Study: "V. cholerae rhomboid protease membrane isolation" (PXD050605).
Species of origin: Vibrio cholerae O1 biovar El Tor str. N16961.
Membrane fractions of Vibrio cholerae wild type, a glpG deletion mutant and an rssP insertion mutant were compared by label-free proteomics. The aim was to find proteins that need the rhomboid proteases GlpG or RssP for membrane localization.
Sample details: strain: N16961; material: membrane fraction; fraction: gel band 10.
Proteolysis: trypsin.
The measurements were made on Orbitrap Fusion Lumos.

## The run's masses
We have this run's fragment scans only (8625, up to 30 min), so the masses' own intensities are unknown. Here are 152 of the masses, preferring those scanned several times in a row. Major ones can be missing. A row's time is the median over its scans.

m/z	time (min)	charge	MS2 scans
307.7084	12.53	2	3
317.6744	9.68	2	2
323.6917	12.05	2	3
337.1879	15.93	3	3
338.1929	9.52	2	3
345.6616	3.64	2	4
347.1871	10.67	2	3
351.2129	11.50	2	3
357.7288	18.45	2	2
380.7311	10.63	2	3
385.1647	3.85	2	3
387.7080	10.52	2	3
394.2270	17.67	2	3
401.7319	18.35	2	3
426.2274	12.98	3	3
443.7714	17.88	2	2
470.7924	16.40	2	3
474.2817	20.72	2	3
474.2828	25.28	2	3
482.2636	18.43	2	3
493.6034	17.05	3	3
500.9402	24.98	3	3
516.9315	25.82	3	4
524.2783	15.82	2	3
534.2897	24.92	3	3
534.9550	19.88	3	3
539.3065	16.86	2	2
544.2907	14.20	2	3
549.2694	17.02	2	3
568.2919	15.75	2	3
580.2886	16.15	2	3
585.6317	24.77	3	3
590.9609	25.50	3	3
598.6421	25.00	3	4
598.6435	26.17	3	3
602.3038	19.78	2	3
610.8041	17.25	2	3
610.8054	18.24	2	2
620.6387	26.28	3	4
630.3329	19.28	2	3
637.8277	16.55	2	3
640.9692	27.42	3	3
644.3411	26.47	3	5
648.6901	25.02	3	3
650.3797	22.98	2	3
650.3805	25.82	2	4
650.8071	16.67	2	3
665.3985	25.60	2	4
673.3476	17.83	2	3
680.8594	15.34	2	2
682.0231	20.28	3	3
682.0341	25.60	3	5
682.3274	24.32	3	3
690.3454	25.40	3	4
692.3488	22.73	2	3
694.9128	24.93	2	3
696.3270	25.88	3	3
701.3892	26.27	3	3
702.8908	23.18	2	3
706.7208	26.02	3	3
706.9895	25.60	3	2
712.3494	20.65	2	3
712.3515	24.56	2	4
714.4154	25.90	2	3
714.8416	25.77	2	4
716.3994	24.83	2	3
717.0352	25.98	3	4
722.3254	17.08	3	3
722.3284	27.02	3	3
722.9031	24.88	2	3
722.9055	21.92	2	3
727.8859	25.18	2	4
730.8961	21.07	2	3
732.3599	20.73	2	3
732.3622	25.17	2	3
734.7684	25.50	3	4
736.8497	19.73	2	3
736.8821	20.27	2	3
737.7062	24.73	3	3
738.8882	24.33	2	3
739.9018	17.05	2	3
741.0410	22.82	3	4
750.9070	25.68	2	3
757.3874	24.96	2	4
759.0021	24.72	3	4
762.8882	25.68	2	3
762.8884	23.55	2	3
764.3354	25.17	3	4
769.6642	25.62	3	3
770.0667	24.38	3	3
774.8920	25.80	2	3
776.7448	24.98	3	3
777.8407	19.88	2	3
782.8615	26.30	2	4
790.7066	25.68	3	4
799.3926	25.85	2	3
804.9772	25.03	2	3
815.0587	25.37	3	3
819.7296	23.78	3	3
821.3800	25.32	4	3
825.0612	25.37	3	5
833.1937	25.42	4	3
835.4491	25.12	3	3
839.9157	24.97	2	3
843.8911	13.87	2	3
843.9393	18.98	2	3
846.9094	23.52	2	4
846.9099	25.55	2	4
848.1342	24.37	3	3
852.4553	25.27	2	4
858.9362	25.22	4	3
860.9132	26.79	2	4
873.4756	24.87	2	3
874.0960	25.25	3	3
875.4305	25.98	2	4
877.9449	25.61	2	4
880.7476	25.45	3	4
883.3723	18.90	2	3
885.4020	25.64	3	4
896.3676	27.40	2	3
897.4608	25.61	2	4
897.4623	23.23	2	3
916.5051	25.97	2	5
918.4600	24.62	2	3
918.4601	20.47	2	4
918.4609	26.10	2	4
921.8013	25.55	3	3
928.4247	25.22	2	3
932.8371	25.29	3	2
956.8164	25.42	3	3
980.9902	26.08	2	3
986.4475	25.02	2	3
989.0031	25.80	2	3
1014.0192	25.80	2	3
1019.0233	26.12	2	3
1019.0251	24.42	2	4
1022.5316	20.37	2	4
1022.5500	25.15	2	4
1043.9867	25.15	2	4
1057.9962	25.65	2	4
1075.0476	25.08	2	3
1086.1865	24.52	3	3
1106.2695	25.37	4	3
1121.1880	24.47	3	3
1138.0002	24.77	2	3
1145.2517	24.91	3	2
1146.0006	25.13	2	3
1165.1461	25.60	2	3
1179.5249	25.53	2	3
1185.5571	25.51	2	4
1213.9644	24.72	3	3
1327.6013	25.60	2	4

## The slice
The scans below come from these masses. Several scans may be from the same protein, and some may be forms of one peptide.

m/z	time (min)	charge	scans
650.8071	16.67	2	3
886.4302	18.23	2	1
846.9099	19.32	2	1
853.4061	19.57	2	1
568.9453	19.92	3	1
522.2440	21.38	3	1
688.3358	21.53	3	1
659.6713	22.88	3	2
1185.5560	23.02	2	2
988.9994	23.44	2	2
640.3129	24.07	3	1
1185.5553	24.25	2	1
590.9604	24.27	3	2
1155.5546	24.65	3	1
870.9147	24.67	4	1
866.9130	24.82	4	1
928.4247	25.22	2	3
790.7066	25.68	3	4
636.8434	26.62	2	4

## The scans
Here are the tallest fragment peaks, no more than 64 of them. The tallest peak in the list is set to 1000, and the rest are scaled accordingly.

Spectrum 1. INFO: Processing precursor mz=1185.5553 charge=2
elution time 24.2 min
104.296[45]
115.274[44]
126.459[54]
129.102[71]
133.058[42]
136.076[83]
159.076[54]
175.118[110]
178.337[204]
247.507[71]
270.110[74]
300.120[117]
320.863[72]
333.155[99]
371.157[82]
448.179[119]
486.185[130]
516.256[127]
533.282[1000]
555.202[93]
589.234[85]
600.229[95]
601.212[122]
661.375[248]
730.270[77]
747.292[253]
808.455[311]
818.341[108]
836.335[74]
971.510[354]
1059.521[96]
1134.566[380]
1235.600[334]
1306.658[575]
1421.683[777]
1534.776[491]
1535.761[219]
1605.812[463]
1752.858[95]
Fragment annotation:
533.282  y4
1421.683  y11
1306.658  y10
1534.776  y12
1605.812  y13
1134.566  y8
971.510  y7
1235.600  y9
808.455  y6
747.292  b7-H2O
661.375  y5
486.185  b5-H2O
516.256  y4-NH3
601.212  b6-NH3
448.179  int(ADNF)
300.120  b3-H2O
175.118  y1
818.341  b8-H2O
333.155  int(NFA)
600.229  b6-H2O
1752.858  y14
136.076  imm. Y
371.157  b4-H2O
836.335  b8
159.076  int(SA)
Best candidate: ETSADNFAIDATYYFKPNFR
Posterior probability: 0.99
Other candidates: nothing close

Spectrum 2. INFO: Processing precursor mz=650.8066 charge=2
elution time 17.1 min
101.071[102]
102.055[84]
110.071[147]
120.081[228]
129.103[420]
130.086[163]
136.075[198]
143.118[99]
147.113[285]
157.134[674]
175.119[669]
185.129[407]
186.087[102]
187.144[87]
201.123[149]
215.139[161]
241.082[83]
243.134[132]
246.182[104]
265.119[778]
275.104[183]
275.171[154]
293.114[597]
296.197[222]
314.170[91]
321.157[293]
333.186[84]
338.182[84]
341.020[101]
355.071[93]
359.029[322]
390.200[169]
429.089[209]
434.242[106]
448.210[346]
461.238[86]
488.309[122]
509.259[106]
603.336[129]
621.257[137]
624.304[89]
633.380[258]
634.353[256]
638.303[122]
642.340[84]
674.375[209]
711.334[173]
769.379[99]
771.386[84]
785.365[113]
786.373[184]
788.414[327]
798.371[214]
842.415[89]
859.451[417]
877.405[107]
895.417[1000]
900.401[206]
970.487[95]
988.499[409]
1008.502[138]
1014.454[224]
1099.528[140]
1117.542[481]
Fragment annotation: nothing assigned
Best candidate: unknown

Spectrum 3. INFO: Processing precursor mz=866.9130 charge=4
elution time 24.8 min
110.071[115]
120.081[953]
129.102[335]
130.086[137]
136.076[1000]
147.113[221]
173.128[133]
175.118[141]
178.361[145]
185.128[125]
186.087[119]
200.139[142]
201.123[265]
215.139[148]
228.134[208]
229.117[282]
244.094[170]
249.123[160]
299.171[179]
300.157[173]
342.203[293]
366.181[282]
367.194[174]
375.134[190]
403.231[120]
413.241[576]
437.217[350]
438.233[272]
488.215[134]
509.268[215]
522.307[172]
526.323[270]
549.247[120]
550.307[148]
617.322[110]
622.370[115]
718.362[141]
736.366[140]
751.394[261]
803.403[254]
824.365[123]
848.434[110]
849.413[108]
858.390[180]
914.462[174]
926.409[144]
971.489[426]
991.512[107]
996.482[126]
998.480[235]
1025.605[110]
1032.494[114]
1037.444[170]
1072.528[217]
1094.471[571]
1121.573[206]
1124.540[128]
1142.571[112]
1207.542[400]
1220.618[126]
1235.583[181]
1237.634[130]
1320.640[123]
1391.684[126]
Fragment annotation:
136.076  imm. Y
120.081  imm. F
971.489  y9
129.102  y1-H2O
438.233  y4
751.394  y7
147.113  y1
1072.528  y10
509.268  y5
375.134  b3
1235.583  y11
367.194  y3
914.462  y8
926.409  b8
130.086  y1-NH3
488.215  b4
Best candidate: MENLYFAGLFTDGELAKDVDYTGYELAAGYK
Posterior probability: 0.90
Other candidates: nothing close
Probable co-eluting peptide: DIIAILGMDELSEADK [z=2] - b2 229.117, b3 342.203, b4 413.241, b5 526.323, y5 549.247, y9 1037.444, y10 1094.471, y11 1207.542

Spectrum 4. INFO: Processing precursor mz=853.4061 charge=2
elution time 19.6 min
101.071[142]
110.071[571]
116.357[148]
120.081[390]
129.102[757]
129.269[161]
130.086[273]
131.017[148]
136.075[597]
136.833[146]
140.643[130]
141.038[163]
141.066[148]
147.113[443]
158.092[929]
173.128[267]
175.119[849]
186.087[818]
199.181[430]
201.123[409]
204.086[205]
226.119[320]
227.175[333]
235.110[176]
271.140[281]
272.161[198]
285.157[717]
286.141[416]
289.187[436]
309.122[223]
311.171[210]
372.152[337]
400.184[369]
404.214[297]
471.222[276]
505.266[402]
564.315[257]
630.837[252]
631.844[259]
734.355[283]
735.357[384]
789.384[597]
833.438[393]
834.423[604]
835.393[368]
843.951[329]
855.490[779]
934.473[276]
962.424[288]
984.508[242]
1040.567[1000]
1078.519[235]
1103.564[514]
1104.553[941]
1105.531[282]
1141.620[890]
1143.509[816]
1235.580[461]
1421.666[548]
Fragment annotation:
1104.553  y11
158.092  a2
186.087  b2
129.102  y1-H2O
285.157  b3
834.423  y8
1421.666  y14
1235.580  y12
147.113  y1
289.187  y3
286.141  int(AVD)
201.123  y2-NH3
505.266  y5
735.357  y7
400.184  b4
404.214  y4
271.140  int(GNV)
471.222  b5
130.086  y1-NH3
272.161  y3-NH3
Best candidate: NAVDAMGNVVTETN(deam)AAK
Posterior probability: 0.99
Other candidates: nothing close

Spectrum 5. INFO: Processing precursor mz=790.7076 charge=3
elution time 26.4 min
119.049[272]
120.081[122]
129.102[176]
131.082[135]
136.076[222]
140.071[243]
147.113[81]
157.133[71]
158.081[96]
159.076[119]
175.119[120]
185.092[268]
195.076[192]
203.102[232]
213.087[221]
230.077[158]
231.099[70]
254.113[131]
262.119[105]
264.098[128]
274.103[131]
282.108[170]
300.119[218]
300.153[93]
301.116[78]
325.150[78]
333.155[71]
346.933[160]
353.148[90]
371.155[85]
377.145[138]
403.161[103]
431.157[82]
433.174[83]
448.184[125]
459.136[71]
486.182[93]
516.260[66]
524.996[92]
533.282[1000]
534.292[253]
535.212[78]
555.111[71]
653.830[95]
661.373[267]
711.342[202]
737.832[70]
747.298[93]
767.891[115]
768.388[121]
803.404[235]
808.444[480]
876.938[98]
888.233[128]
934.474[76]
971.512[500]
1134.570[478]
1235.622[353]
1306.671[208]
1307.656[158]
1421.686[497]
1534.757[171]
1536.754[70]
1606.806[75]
Same neutral mass as scan 1, at another charge, but 2 min later. The peaks in common include scan 1's y5, y6, y7, y8, y9, y10, y11 and y12.
Fragment annotation:
533.282  y4
971.512  y7
1421.686  y11
808.444  y6
1134.570  y8
1235.622  y9
661.373  y5
803.404  y13++
203.102  a2
136.076  imm. Y
213.087  b2-H2O
300.119  b3-H2O
1306.671  y10
711.342  y11++
1534.757  y12
230.077  int(DN)
377.145  int(DNF)
131.082  int(SA-CO)
274.103  int(SAD)
448.184  int(ADNF)
120.081  imm. F
768.388  y12++ iso1
175.119  y1
159.076  int(SA)
767.891  y12++
262.119  int(NF)
876.938  y14++
653.830  y10++
486.182  b5-H2O
747.298  b7-H2O
300.153  int(AID)
371.155  b4-H2O
301.116  int(ADN)
333.155  int(NFA)
231.099  b2
516.260  y4-NH3
Best candidate: ETSADNFAIDATYYFKPNFR
Posterior probability: 0.99
Other candidates: nothing close

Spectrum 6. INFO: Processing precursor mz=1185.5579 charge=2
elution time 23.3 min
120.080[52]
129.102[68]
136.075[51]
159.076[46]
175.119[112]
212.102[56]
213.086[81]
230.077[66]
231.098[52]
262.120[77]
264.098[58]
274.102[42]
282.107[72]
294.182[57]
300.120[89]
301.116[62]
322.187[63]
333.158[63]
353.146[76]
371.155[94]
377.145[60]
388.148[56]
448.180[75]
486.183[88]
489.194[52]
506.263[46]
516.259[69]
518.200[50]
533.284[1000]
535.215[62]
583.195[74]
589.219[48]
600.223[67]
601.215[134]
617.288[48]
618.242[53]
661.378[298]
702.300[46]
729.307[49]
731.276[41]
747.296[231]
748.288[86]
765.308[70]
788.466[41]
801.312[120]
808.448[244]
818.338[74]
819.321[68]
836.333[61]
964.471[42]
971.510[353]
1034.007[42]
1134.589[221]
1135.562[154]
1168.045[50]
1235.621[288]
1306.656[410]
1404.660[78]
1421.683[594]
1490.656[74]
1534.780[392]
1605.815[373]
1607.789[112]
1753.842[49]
Same neutral mass as scan 5, at another charge, but 3 min earlier. Recurring here: scan 5's y4, y5, y6, y7, y9, y10, y11 and y12.
Fragment annotation:
533.284  y4
1421.683  y11
1306.656  y10
1534.780  y12
1605.815  y13
971.510  y7
661.378  y5
1235.621  y9
808.448  y6
747.296  b7-H2O
601.215  b6-NH3
175.119  y1
371.155  b4-H2O
300.120  b3-H2O
486.183  b5-H2O
748.288  b7-NH3
213.086  b2-H2O
1404.660  y11-NH3
262.120  int(NF)
448.180  int(ADNF)
818.338  b8-H2O
765.308  b7
516.259  y4-NH3
819.321  b8-NH3
600.223  b6-H2O
230.077  int(DN)
322.187  y2
333.158  int(NFA)
301.116  int(ADN)
836.333  b8
377.145  int(DNF)
388.148  int(SADN)
212.102  int(PN)
618.242  b6
231.098  b2
120.080  imm. F
136.075  imm. Y
159.076  int(SA)
274.102  int(SAD)
Best candidate: ETSADNFAIDATYYFKPNFR
Posterior probability: 0.99
Other candidates: nothing close

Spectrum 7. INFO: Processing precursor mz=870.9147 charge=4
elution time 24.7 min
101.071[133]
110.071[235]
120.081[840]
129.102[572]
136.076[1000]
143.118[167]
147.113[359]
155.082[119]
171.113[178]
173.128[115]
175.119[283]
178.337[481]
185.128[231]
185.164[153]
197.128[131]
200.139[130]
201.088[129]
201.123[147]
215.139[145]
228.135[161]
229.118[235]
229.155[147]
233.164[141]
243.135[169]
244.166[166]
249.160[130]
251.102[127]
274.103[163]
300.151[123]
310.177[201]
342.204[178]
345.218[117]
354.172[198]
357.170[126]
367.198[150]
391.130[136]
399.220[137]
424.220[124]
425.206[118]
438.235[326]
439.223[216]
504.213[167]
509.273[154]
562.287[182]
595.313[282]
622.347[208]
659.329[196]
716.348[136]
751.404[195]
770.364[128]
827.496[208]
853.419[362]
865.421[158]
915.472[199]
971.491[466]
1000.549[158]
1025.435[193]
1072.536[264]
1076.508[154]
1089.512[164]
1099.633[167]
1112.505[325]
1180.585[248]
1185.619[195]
Compared with scan 3, this peptide measures about 16.01 Da heavier. Shared peaks include scan 3's y1, y3, y4, y5, y7, y9 and y10. Moved by the same mass: scan 3's b3 to 391.130, b4 to 504.213.
Fragment annotation:
136.076  imm. Y
120.081  imm. F
129.102  y1-H2O
971.491  y9
147.113  y1
438.235  y4
1072.536  y10
622.347  y6
310.177  y2
751.404  y7
504.213  b4
1089.512  y20++
274.103  int(TDG)
509.273  y5
367.198  y3
716.348  y13-H2O++
391.130  b3
Best candidate: M(ox)ENLYFAGLFTDGELAKDVDYTGYELAAGYK
Posterior probability: 0.90
Other candidates: nothing close

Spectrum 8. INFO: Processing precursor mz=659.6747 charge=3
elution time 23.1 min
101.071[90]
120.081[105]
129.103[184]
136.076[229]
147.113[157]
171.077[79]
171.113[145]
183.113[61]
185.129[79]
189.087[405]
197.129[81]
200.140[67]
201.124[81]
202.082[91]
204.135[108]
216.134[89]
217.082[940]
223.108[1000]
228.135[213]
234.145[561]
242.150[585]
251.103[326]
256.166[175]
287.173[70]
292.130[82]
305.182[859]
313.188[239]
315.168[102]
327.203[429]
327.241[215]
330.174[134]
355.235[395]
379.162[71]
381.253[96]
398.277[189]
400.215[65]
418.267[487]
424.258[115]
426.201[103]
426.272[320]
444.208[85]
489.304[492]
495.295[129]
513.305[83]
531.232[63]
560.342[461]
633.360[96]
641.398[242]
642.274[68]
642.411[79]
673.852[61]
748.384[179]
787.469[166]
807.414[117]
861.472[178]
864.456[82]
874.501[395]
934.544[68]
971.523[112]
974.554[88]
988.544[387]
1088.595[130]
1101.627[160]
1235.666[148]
Fragment annotation:
223.108  a2
251.103  b2
136.076  imm. Y
129.103  y1-H2O
748.384  y7
861.472  y8
147.113  y1
1235.666  y11
1088.595  y10
807.414  y14++
204.135  y2
120.081  imm. F
633.360  y6
101.071  imm. Q
974.554  y9
379.162  int(SYQ)
673.852  y12-NH3++
Best candidate: SYISYQFNLLDSDKVGK
Posterior probability: 0.90
Other candidates: nothing close

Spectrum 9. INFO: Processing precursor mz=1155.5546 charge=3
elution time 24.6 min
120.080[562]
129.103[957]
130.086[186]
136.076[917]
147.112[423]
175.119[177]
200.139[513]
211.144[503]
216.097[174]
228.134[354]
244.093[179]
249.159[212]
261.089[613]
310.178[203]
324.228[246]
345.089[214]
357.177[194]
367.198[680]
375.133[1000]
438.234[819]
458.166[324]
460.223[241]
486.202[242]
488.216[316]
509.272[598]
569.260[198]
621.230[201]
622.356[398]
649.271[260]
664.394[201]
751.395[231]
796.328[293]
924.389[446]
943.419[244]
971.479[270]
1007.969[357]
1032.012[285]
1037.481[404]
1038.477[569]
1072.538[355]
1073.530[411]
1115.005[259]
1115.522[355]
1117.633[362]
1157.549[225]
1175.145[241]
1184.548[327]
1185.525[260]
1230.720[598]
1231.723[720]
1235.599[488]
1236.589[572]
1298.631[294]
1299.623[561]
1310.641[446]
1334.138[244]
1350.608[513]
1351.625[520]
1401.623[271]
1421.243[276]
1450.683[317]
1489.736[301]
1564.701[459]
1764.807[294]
The same neutral mass as scan 3, at another charge and at about the same time. The peaks in common include that scan's y1, y3, y4, y5, y7, y9, y10 and y11.
Fragment annotation:
375.133  b3
129.103  y1-H2O
136.076  imm. Y
438.234  y4
367.198  y3
261.089  b2
509.272  y5
120.080  imm. F
200.139  int(AK)
1350.608  y12
1235.599  y11
1564.701  y14
147.112  y1
622.356  y6
1072.538  y10
1115.522  b20++
228.134  int(NL)
488.216  b4
1298.631  y24++
1032.012  y19++
971.479  y9
1334.138  y25++
460.223  a4
751.395  y7
310.178  y2
357.177  int(ENL)
130.086  y1-NH3
244.093  int(EN)
216.097  int(EN-CO)
Best candidate: MENLYFAGLFTDGELAKDVDYTGYELAAGYK
Posterior probability: 0.90
Other candidates: nothing close

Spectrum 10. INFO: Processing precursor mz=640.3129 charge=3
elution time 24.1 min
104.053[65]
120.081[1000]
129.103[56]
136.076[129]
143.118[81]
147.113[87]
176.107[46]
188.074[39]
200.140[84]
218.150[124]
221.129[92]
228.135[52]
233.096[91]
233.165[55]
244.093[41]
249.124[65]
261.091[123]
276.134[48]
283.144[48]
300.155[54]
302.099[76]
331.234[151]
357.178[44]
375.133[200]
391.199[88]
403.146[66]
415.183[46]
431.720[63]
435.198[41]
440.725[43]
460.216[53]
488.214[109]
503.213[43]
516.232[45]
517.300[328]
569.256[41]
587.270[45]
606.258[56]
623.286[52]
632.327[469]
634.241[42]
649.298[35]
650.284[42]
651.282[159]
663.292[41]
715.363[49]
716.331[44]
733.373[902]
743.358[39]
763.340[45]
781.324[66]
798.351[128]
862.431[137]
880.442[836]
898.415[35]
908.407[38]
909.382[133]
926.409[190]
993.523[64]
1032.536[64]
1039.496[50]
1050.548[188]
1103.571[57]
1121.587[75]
Against scan 3, the neutral mass is about 1545.71 Da lighter. Shared peaks include scan 3's b3, b4, b8 and y1.
Fragment annotation:
120.081  imm. F
733.373  y7
880.442  y8
632.327  y6
517.300  y5
375.133  b3
926.409  b8
1050.548  y10
651.282  b5
331.234  y3
862.431  y8-H2O
909.382  b8-NH3
136.076  imm. Y
798.351  b6
218.150  y2
261.091  b2
488.214  b4
221.129  int(FT-CO)
233.096  a2
391.199  int(NLY)
147.113  y1
200.140  y2-H2O
302.099  int(DGE)
1121.587  y11
781.324  b6-NH3
403.146  int(TDGE)
249.124  int(FT)
104.053  imm. M
1032.536  y10-H2O
993.523  y9
431.720  y8-H2O++
1103.571  y11-H2O
129.103  y1-H2O
300.155  int(GEL)
228.135  int(NL)
623.286  a5
1039.496  b9
715.363  y7-H2O
276.134  int(FAG)
415.183  int(DGEL)
357.178  int(ENL)
440.725  y8++
244.093  int(EN)
908.407  b8-H2O
898.415  a8
Best candidate: MENLYFAGLFTDGELAK
Posterior probability: 0.99
Other candidates: nothing close

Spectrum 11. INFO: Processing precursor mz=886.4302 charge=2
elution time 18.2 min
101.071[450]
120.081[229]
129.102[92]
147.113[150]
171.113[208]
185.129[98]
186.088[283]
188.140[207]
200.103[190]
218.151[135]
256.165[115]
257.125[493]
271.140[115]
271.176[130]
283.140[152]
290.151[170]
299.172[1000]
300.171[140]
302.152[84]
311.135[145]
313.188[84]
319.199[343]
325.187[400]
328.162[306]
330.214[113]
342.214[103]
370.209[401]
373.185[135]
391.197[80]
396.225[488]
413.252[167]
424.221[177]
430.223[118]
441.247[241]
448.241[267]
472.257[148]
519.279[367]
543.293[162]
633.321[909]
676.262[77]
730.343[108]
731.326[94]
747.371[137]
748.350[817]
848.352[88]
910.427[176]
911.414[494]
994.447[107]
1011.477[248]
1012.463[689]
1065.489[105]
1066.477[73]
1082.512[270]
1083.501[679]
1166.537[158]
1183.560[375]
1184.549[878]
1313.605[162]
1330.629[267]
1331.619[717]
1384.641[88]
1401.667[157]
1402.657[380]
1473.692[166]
Fragment annotation:
299.172  b3
633.321  y6
1184.549  y11
748.350  y7
1331.619  y12
1012.463  y9
1083.501  y10
911.414  y8
257.125  int(GQA)
101.071  imm. Q
370.209  b4
1402.657  y13
519.279  y5
319.199  y3
328.162  int(GQAA)
186.088  int(GQ)
448.241  y4
441.247  b5
120.081  imm. F
171.113  b2
200.103  int(QA)
424.221  b5-NH3
290.151  int(AAF)
413.252  a5
1473.692  y14
1313.605  y12-H2O
1166.537  y11-H2O
147.113  y1
218.151  y2
271.176  a3
271.140  int(QAA)
730.343  y7-H2O
994.447  y9-H2O
1065.489  y10-H2O
342.214  a4
731.326  y7-NH3
129.102  y1-H2O
1384.641  y13-H2O
391.197  int(AAFT)
1066.477  y10-NH3
Best candidate: LGQAAFTATYN(deam)NAETAK
Posterior probability: 0.90
Other candidates: LGQAAFTATYNN(deam)AETAK (prob. 0.10)

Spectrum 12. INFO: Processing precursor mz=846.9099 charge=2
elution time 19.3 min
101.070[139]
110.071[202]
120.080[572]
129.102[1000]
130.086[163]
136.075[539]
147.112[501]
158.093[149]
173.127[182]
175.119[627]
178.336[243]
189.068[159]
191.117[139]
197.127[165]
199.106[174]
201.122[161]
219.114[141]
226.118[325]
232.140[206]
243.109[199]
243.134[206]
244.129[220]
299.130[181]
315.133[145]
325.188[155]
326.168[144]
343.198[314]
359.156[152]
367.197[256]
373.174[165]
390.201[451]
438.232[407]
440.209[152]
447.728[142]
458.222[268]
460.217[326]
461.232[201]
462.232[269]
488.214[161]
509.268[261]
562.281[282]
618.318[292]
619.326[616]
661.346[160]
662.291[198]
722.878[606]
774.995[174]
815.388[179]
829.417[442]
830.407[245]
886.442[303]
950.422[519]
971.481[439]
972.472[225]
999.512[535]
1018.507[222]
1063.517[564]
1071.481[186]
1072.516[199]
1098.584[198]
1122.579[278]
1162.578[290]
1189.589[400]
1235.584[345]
Relative to scan 3, the neutral mass is about 1771.82 Da lighter. The peaks in common include that scan's y1, y3, y4, y5, y9, y10 and y11.
Fragment annotation:
129.102  y1-H2O
136.075  imm. Y
147.112  y1
971.481  y9
438.232  y4
1235.584  y11
226.118  b2-H2O
343.198  b3
458.222  b4
509.268  y5
367.197  y3
244.129  b2
1072.516  y10
130.086  y1-NH3
325.188  b3-H2O
440.209  b4-H2O
326.168  b3-NH3
Best candidate: KDVDYTGYELAAGYK
Posterior probability: 0.99
Other candidates: nothing close

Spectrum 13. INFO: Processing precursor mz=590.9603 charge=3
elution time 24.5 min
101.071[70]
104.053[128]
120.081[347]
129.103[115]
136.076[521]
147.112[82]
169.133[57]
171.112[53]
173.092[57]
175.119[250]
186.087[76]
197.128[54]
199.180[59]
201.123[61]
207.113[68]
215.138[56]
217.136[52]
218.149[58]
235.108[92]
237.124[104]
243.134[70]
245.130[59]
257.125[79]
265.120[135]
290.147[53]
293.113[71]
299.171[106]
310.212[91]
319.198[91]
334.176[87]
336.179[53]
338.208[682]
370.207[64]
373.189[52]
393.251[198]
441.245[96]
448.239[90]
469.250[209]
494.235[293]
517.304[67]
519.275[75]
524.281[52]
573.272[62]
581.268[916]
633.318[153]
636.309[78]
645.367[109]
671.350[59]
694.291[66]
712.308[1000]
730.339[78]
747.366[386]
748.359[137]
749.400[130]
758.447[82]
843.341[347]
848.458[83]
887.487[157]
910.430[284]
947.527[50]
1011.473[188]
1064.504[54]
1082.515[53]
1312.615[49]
Compared with scan 11, this peptide measures about 0.99 Da lighter. Recurring here: scan 11's b4, b5, y1, y2, y3, y4, y5 and y6. Moved by the same mass: scan 11's y7 to 747.366, y8 to 910.430, y9 to 1011.473, y10 to 1082.515.
Fragment annotation:
136.076  imm. Y
747.366  y7
120.081  imm. F
910.430  y8
1011.473  y9
633.318  y6
129.103  y1-H2O
299.171  b3
441.245  b5
319.198  y3
448.239  y4
147.112  y1
257.125  int(GQA)
730.339  y7-NH3
519.275  y5
101.071  imm. Q
370.207  b4
201.123  y2-NH3
671.350  b7-H2O
218.149  y2
1064.504  y10-H2O
1082.515  y10
171.112  b2
290.147  int(AAF)
1312.615  y12-H2O
Best candidate: LGQAAFTATYNNAETAK
Posterior probability: 0.99
Other candidates: nothing close

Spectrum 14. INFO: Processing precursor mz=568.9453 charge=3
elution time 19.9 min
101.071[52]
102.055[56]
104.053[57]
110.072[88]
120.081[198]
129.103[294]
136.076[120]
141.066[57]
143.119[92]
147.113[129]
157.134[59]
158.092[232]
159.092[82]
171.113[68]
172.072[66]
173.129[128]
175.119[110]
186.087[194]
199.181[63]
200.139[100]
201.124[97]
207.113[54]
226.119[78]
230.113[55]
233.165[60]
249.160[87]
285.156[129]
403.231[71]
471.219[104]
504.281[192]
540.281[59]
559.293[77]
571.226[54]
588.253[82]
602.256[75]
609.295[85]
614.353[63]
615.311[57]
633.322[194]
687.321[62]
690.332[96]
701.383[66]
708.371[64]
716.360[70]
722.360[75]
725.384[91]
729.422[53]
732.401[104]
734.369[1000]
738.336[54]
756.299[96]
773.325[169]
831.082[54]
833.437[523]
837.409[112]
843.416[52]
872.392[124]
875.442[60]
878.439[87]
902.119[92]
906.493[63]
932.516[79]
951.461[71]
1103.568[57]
Relative to scan 4, this peptide measures about 0.98 Da lighter. Recurring here: scan 4's b2, b3, b5 and y1. Shifted by that mass: that scan's y4 to 403.231, y5 to 504.281, y7 to 734.369, y8 to 833.437, y11 to 1103.568.
Fragment annotation:
734.369  y7
833.437  y8
129.103  y1-H2O
158.092  a2
633.322  y6
186.087  b2
504.281  y5
773.325  b8
147.113  y1
285.156  b3
872.392  b9
471.219  b5
200.139  y2-H2O
201.124  y2-NH3
756.299  b8-NH3
143.119  int(AV-CO)
609.295  y12-NH3++
602.256  b6
403.231  y4
716.360  y7-H2O
171.113  int(AV)
172.072  int(GN)
104.053  imm. M
615.311  y6-H2O
1103.568  y11
102.055  imm. E
Best candidate: NAVDAMGNVVTETNAAK
Posterior probability: 0.99
Other candidates: nothing close

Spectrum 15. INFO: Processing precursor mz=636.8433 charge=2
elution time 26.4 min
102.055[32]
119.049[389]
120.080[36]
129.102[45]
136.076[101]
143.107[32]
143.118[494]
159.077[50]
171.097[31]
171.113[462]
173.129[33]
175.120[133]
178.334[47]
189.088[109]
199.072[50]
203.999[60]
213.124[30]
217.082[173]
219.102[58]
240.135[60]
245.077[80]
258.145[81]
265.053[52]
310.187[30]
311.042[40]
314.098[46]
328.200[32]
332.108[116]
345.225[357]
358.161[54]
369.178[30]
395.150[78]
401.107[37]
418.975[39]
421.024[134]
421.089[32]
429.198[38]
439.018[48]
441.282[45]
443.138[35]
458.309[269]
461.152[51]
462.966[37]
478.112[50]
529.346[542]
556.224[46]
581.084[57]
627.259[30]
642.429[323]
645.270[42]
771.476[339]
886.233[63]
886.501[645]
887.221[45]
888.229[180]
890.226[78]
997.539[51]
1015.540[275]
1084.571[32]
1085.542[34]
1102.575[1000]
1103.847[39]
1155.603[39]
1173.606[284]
Fragment annotation:
1102.575  y10
886.501  y8
529.346  y5
143.118  a2
171.113  b2
345.225  y3
771.476  y7
642.429  y6
1173.606  y11
1015.540  y9
458.309  y4
217.082  int(SE)
175.120  y1
332.108  int(SED)
189.088  int(SE-CO)
258.145  b3
245.077  int(ED)
240.135  b3-H2O
358.161  int(DEL)
461.152  int(SEDE)
997.539  y9-H2O
159.077  int(AS)
199.072  int(SE-H2O)
314.098  int(SED-H2O)
441.282  y4-NH3
1155.603  y11-H2O
429.198  int(DELA)
1085.542  y10-NH3
1084.571  y10-H2O
102.055  imm. E
328.200  y3-NH3
369.178  b4-H2O
Best candidate: VASEDELAIGLR
Posterior probability: 0.99
Other candidates: nothing close

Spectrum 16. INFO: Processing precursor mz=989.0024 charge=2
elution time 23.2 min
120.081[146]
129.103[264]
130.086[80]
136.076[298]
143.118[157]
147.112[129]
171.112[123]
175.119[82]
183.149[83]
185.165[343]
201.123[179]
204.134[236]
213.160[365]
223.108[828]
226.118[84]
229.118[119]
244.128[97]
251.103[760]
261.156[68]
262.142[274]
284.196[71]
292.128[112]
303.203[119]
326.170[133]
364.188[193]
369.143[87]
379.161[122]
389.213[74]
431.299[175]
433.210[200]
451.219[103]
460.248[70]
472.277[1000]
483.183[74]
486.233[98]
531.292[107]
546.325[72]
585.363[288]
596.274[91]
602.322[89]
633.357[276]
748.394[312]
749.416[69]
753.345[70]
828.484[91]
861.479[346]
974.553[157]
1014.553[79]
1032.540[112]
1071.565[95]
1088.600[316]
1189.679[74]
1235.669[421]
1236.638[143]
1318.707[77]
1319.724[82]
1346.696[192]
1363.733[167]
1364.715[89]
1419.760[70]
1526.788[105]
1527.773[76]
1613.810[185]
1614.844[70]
The same neutral mass as scan 8, at another charge and at about the same time. Shared peaks include scan 8's y1, y2, y6, y7, y8, y9, y10 and y11.
Fragment annotation:
223.108  a2
251.103  b2
1235.669  y11
861.479  y8
1088.600  y10
748.394  y7
136.076  imm. Y
633.357  y6
129.103  y1-H2O
204.134  y2
433.210  b4-H2O
364.188  b3
1346.696  y12-NH3
1613.810  y14
201.123  int(IS)
431.299  y4
1363.733  y12
974.553  y9
120.081  imm. F
147.112  y1
379.161  int(SYQ)
303.203  y3
229.118  int(LD)
292.128  int(YQ)
1526.788  y13
451.219  b4
244.128  int(DK)
1071.565  y10-NH3
596.274  b5-H2O
130.086  y1-NH3
546.325  y5
Best candidate: SYISYQFNLLDSDKVGK
Posterior probability: 0.99
Other candidates: nothing close

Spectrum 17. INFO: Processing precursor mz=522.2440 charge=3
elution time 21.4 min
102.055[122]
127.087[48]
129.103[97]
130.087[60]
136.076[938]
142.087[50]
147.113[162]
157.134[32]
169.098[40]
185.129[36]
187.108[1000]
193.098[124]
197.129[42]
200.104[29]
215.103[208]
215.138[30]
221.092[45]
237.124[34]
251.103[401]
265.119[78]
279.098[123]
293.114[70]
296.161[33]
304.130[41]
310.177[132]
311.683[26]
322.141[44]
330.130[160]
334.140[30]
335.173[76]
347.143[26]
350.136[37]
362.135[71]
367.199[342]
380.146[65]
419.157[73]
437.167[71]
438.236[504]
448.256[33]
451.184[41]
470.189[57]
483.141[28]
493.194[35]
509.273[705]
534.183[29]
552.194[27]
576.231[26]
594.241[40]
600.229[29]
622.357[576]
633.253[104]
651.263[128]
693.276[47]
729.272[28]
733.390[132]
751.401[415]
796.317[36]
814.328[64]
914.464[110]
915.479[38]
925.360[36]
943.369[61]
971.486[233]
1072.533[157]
Against scan 12, the neutral mass is about 128.10 Da lighter. Shared peaks include scan 12's y1, y3, y4, y5, y9 and y10. Moved by the same mass: that scan's b3 to 215.103 (b2 here), b4 to 330.130 (b3 here).
Fragment annotation:
187.108  a2
136.076  imm. Y
509.273  y5
622.357  y6
438.236  y4
751.401  y7
251.103  int(DY-CO)
367.199  y3
971.486  y9
215.103  b2
147.113  y1
330.130  b3
1072.533  y10
733.390  y7-H2O
310.177  y2
651.263  b6
193.098  int(GY-CO)
279.098  int(DY)
102.055  imm. E
914.464  y8
633.253  b6-H2O
129.103  y1-H2O
265.119  int(YT)
362.135  int(DYT-H2O)
437.167  int(DYTG)
293.114  int(YE)
380.146  int(DYT)
814.328  b7
943.369  b8
130.087  y1-NH3
221.092  int(GY)
322.141  int(YTG)
451.184  int(TGYE)
304.130  int(YTG-H2O)
594.241  b5
350.136  int(GYE)
796.317  b7-H2O
185.129  int(LA)
925.360  b8-H2O
493.194  b4
237.124  int(YT-CO)
157.134  int(LA-CO)
200.104  int(AAG)
576.231  b5-H2O
311.683  y6++
Best candidate: DVDYTGYELAAGYK
Posterior probability: 0.99
Other candidates: nothing close

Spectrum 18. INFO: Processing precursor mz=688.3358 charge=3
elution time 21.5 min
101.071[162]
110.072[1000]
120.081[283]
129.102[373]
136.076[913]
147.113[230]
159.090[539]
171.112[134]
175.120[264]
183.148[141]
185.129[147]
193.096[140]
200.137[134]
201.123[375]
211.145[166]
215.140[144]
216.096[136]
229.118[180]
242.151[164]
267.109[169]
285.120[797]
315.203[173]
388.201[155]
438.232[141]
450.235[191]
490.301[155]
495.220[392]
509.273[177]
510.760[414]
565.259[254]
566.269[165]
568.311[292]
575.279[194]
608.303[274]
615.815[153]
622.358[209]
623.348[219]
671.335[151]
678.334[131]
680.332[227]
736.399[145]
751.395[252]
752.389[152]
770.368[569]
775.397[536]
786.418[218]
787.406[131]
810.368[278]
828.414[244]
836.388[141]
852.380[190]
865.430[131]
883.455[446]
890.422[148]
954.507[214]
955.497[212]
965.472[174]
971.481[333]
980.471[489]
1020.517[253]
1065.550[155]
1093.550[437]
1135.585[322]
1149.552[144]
Compared with scan 12, the neutral mass is about 370.18 Da heavier. Shared peaks include that scan's y1, y4, y5 and y9. Shifted by that mass: that scan's b4 to 828.414 (b8 here).
Fragment annotation:
136.076  imm. Y
129.102  y1-H2O
971.481  y9
751.395  y7
828.414  b8
147.113  y1
622.358  y6
575.279  b11++
509.273  y5
566.269  b11-H2O++
1149.552  b11
438.232  y4
Best candidate: GELAKDVDYTGYELAAGYK
Posterior probability: 0.90
Other candidates: nothing close

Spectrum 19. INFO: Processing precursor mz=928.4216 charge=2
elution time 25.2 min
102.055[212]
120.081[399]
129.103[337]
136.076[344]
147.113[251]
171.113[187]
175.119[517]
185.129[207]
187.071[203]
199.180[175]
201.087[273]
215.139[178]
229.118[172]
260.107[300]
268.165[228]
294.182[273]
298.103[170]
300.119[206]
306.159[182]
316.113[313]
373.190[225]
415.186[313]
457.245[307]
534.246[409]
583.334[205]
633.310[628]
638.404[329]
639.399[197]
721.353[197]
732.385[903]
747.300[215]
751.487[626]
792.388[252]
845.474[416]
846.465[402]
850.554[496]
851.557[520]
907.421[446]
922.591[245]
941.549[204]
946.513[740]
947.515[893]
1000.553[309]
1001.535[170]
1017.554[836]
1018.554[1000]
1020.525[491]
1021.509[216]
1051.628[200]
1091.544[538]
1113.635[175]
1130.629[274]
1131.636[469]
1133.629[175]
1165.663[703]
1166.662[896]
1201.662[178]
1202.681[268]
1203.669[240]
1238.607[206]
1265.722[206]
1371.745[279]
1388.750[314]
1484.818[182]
Relative to scan 1, this peptide measures about 514.27 Da lighter. Shifted by that mass: that scan's y5 to 147.113 (y1 here), y6 to 294.182 (y2 here), y7 to 457.245 (y3 here), y10 to 792.388 (y6 here), y11 to 907.421 (y7 here).
Fragment annotation:
1091.544  y9
907.421  y7
120.081  imm. F
136.076  imm. Y
129.103  y1-H2O
457.245  y3
294.182  y2
792.388  y6
147.113  y1
747.300  b7-H2O
102.055  a1
1238.607  y10
300.119  b3-H2O
721.353  y5
Best candidate: ETSADNFAIDATYYFK
Posterior probability: 0.99
Other candidates: nothing close

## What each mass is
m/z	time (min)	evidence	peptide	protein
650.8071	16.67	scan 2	unassigned	-
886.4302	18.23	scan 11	LGQAAFTATYN(deam)NAETAK (site uncertain)	ompU
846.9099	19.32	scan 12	KDVDYTGYELAAGYK	ompU
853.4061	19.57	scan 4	NAVDAMGNVVTETN(deam)AAK	ompU
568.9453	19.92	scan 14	NAVDAMGNVVTETNAAK	ompU
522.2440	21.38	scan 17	DVDYTGYELAAGYK	ompU
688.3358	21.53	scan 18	GELAKDVDYTGYELAAGYK	ompU
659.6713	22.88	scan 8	SYISYQFNLLDSDKVGK	ompU
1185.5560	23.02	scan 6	ETSADNFAIDATYYFKPNFR	ompU
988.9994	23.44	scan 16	SYISYQFNLLDSDKVGK	ompU
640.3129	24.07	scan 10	MENLYFAGLFTDGELAK	ompU
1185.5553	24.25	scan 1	ETSADNFAIDATYYFKPNFR	ompU
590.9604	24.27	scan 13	LGQAAFTATYNNAETAK	ompU
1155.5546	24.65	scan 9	MENLYFAGLFTDGELAKDVDYTGYELAAGYK	ompU
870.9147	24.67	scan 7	M(ox)ENLYFAGLFTDGELAKDVDYTGYELAAGYK	ompU
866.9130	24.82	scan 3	MENLYFAGLFTDGELAKDVDYTGYELAAGYK	ompU
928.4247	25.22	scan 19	ETSADNFAIDATYYFK	ompU
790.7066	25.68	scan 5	ETSADNFAIDATYYFKPNFR	ompU
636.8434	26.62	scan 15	VASEDELAIGLR	ompU

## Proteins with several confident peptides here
- Scans 1, 3, 4, 5, 6, 7, 8, 9, 10, 11, 12, 13, 14, 15, 16, 17, 18 and 19: 11 peptides of Outer membrane protein U (ompU, P0C6Q6). These scans cover residues 181-197 and 242-338 of its 341 residues.